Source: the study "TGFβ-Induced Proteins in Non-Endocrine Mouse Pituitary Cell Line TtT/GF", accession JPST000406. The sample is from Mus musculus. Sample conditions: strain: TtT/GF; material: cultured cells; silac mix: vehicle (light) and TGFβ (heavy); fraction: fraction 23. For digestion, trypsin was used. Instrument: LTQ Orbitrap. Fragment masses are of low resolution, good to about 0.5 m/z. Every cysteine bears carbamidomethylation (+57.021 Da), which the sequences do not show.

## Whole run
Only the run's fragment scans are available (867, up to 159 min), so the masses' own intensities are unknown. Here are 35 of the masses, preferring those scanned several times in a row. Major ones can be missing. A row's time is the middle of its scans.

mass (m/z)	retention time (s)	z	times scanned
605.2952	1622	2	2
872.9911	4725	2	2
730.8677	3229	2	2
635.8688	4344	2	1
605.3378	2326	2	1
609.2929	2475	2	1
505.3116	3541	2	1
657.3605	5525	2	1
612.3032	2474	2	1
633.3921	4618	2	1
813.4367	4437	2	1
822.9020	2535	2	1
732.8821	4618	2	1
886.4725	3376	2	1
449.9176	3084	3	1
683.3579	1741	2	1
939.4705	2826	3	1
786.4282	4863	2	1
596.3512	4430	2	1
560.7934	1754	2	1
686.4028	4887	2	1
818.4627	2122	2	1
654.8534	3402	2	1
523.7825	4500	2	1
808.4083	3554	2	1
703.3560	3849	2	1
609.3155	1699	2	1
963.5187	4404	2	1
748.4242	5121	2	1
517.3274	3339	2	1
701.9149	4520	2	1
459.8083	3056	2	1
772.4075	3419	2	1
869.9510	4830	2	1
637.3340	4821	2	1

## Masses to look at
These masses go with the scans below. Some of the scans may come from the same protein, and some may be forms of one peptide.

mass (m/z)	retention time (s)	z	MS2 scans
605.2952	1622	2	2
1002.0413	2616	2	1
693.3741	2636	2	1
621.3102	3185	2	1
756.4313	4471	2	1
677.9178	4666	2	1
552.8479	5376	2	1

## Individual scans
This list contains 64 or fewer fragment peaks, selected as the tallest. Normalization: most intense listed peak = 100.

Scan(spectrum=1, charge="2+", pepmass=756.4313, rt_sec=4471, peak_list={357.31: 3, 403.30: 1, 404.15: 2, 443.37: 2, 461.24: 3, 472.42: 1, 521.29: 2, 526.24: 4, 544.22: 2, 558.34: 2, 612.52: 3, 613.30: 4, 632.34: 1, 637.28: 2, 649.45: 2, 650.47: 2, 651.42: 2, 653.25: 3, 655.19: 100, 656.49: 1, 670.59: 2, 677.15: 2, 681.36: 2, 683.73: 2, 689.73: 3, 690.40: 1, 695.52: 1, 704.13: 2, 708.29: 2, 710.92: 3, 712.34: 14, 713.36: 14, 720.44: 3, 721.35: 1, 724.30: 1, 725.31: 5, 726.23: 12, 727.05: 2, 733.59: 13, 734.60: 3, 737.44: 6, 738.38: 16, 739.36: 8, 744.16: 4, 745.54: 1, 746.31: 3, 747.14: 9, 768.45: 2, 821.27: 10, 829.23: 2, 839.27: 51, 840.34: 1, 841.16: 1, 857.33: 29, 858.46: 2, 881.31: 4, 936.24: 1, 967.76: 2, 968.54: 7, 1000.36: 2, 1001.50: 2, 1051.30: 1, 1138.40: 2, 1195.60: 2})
Marked peaks: 461.24 -> y(5), 558.34 -> y(6) +P, 655.19 -> y(7) +P, 768.45 -> y(8) +L, 881.31 -> y(9) +L, 968.54 -> y(10) +S, 744.16 -> b(9), 857.33 -> b(10) +L, 637.28 -> y(7)-18, 526.24 -> b(7)-18, 613.30 -> b(8)-18, 726.23 -> b(9)-18, 839.27 -> b(10)-18, 747.14 -> parent-18^2, 727.05 -> b(9)-18 13C, 840.34 -> b(10)-18 13C, 858.46 -> b(10) 13C
Ranked matches: {"ASGTGGLSLLPPPPGGK(+6)": "99%"}

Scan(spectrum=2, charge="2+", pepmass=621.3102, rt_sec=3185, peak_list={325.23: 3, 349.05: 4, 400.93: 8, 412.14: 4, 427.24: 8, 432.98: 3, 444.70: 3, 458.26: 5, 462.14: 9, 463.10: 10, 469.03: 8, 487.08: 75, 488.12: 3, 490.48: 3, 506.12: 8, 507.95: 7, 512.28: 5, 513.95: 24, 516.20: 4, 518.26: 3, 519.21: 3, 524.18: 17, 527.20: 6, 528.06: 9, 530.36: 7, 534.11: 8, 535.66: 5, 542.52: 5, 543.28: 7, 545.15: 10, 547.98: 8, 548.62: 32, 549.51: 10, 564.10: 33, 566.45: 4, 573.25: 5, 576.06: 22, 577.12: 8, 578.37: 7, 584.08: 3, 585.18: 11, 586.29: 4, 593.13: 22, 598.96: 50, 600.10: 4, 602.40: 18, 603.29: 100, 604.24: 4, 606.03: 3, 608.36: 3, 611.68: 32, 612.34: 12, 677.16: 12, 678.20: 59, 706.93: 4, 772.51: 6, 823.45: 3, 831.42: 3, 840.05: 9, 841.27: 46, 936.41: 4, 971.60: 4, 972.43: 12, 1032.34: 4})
Marked peaks: 427.24 -> y(4), 524.18 -> y(5) +P, 678.20 -> y(7) +GP, 841.27 -> y(8) +Y, 972.43 -> y(9) +M, 487.08 -> y(9)^2, 400.93 -> b(4), 564.10 -> b(5) +Y, 1032.34 -> b(10), 506.12 -> y(5)-18, 603.29 -> b(6)-18, 593.13 -> y(11)^2 or a(6), 612.34 -> parent-18^2
Ranked matches: {"GVLMYGPPGCGK(+6)": "99%"}

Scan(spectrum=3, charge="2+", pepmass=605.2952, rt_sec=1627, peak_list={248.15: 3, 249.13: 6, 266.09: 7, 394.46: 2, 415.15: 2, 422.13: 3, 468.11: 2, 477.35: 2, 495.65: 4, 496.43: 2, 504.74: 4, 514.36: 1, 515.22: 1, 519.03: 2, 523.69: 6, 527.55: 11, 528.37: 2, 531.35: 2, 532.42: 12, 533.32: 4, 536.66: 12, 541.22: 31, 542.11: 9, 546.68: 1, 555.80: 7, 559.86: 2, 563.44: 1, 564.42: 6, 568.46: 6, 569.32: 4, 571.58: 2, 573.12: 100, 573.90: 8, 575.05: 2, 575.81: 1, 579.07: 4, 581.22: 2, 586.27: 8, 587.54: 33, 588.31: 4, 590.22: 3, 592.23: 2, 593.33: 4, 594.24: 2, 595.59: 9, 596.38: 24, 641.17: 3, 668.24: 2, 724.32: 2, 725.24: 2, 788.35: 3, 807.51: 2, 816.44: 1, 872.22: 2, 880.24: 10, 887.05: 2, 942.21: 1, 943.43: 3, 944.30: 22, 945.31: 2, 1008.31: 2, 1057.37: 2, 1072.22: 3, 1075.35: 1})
Marked peaks: -
Ranked matches: none found

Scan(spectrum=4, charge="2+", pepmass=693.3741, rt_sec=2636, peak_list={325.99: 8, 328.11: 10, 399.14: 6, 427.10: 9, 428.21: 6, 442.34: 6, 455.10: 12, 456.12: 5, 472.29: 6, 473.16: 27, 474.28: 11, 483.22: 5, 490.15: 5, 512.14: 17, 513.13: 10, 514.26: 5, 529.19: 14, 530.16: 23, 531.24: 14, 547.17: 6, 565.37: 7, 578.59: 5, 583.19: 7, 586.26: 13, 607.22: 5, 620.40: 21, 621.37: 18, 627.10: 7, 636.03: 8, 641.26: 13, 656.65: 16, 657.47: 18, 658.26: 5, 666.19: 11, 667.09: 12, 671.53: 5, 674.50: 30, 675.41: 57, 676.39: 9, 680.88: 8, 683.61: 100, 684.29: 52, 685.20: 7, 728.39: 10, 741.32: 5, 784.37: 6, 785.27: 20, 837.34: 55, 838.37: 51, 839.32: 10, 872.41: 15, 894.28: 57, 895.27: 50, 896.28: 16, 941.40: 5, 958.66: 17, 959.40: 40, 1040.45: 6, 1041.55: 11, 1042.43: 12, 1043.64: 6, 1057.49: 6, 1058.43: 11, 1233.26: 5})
Marked peaks: 483.22 -> y(5), 641.26 -> y(7) +GT, 728.39 -> y(8) +S, 785.27 -> y(9) +G, 872.41 -> y(10) +S, 959.40 -> y(11) +S, 1058.43 -> y(12) +V, 586.26 -> y(13)^2 +L, 328.11 -> b(3) +ITL, 427.10 -> b(4) +V, 941.40 -> y(11)-18, 1040.45 -> y(12)-18, 583.19 -> b(6)-18, 784.37 -> b(9)-18, 399.14 -> a(4), 684.29 -> parent-18^2
Ranked matches: {"ITLVSSGSGTMGAAK(+6)": "99%"}

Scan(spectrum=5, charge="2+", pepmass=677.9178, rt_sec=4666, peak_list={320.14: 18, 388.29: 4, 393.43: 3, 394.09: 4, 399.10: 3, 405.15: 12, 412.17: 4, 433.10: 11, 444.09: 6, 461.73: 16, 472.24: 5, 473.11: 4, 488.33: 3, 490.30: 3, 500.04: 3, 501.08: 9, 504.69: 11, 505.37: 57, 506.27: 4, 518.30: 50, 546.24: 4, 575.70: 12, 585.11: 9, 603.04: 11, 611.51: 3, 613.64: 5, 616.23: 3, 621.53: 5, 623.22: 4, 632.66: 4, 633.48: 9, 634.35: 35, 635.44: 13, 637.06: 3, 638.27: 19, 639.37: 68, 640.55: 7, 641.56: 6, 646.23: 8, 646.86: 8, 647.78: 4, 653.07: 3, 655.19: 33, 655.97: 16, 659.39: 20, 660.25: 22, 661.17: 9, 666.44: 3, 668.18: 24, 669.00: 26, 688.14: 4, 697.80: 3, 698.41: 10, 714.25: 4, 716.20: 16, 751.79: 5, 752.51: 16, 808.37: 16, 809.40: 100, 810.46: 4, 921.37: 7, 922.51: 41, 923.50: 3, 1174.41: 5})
Marked peaks: 505.37 -> y(4), 639.37 -> y(5) +K(+6), 752.51 -> y(6) +I, 809.40 -> y(7) +G, 922.51 -> y(8) +L, 461.73 -> y(8)^2, 518.30 -> y(9)^2 +I, 575.70 -> y(10)^2 +D, 320.14 -> b(3) +GFD, 433.10 -> b(4) +I, 546.24 -> b(5) +L, 603.04 -> b(6) +G, 716.20 -> b(7) +I, 1174.41 -> b(11), 488.33 -> y(4)-17, 585.11 -> b(6)-18, 698.41 -> b(7)-18, 405.15 -> a(4) or y(7)^2, 669.00 -> parent-18^2, 506.27 -> y(4) 13C, 640.55 -> y(5) 13C, 810.46 -> y(7) 13C, 923.50 -> y(8) 13C
Ranked matches: {"GFDILGIK(+6)PVQR(+6)": "99%"}

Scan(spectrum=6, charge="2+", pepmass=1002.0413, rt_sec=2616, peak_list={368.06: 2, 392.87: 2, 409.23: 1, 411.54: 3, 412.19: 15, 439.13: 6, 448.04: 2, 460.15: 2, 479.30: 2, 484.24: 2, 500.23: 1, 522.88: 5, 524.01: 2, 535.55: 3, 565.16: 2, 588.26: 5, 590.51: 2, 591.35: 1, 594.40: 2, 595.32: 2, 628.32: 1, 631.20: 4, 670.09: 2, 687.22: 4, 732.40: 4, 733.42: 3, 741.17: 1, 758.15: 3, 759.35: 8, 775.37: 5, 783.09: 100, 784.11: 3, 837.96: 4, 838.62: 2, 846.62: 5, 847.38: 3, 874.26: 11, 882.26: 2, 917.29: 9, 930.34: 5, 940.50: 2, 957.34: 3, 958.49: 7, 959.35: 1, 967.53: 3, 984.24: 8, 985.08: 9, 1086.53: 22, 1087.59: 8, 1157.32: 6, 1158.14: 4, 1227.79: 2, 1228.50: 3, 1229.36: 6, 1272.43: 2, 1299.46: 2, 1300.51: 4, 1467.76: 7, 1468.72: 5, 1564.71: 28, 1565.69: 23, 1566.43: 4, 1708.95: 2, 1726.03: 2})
Marked peaks: 588.26 -> y(6), 732.40 -> y(8) +GS, 1086.53 -> y(12), 1228.50 -> y(14) +AA, 1467.76 -> y(17) +PAA, 1564.71 -> y(18) +P, 783.09 -> y(18)^2, 439.13 -> b(5), 775.37 -> b(9), 917.29 -> b(11) +AA, 837.96 -> y(19)-18^2, 687.22 -> b(8)-17, 1087.59 -> y(12) 13C, 1468.72 -> y(17) 13C
Ranked matches: {"APAAQPPAAAAPSAVGSPAAAPR(+6)": "90%"}

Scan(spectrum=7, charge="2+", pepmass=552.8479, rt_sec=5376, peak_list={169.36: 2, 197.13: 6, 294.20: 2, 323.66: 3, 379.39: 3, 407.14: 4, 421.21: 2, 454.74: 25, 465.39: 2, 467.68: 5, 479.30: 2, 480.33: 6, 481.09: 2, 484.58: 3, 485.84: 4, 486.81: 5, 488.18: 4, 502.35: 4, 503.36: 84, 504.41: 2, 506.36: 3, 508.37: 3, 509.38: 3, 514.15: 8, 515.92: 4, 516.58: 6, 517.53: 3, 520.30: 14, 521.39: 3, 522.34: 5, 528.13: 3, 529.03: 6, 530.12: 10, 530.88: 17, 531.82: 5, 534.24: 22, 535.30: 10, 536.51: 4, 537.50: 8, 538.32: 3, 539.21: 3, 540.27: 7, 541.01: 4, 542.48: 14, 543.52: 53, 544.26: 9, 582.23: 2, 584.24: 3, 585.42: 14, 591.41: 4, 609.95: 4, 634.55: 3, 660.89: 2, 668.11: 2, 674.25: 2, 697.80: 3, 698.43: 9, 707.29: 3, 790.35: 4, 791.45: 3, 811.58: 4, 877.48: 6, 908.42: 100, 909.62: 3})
Marked peaks: 514.15 -> y(4), 585.42 -> y(5) +A, 698.43 -> y(6) +I, 811.58 -> y(7) +L, 908.42 -> y(8) +P, 454.74 -> y(8)^2, 503.36 -> y(9)^2 +P, 197.13 -> b(2) +VP, 294.20 -> b(3) +P, 407.14 -> b(4) +L, 520.30 -> b(5) +I, 591.41 -> b(6) +A, 502.35 -> b(5)-18, 543.52 -> parent-18^2, 521.39 -> b(5) 13C, 909.62 -> y(8) 13C
Ranked matches: {"VPPLIASFVR(+6)": "99%"}

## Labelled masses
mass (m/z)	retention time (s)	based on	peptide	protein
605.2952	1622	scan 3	no label	-
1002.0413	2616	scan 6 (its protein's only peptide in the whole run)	APAAQPPAAAAPSAVGSPAAAPR(+6)	Chchd2 (rests on one peptide)
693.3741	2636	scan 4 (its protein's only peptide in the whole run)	ITLVSSGSGTMGAAK(+6)	Flot1 (rests on one peptide)
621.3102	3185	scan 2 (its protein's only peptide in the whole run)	GVLMYGPPGCGK(+6)	Psmc4 (rests on one peptide)
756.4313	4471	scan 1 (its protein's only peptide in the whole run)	ASGTGGLSLLPPPPGGK(+6)	Necap1 (rests on one peptide)
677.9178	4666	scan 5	GFDILGIK(+6)PVQR(+6)	Rars1
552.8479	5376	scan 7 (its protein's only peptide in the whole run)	VPPLIASFVR(+6)	Gsto1 (rests on one peptide)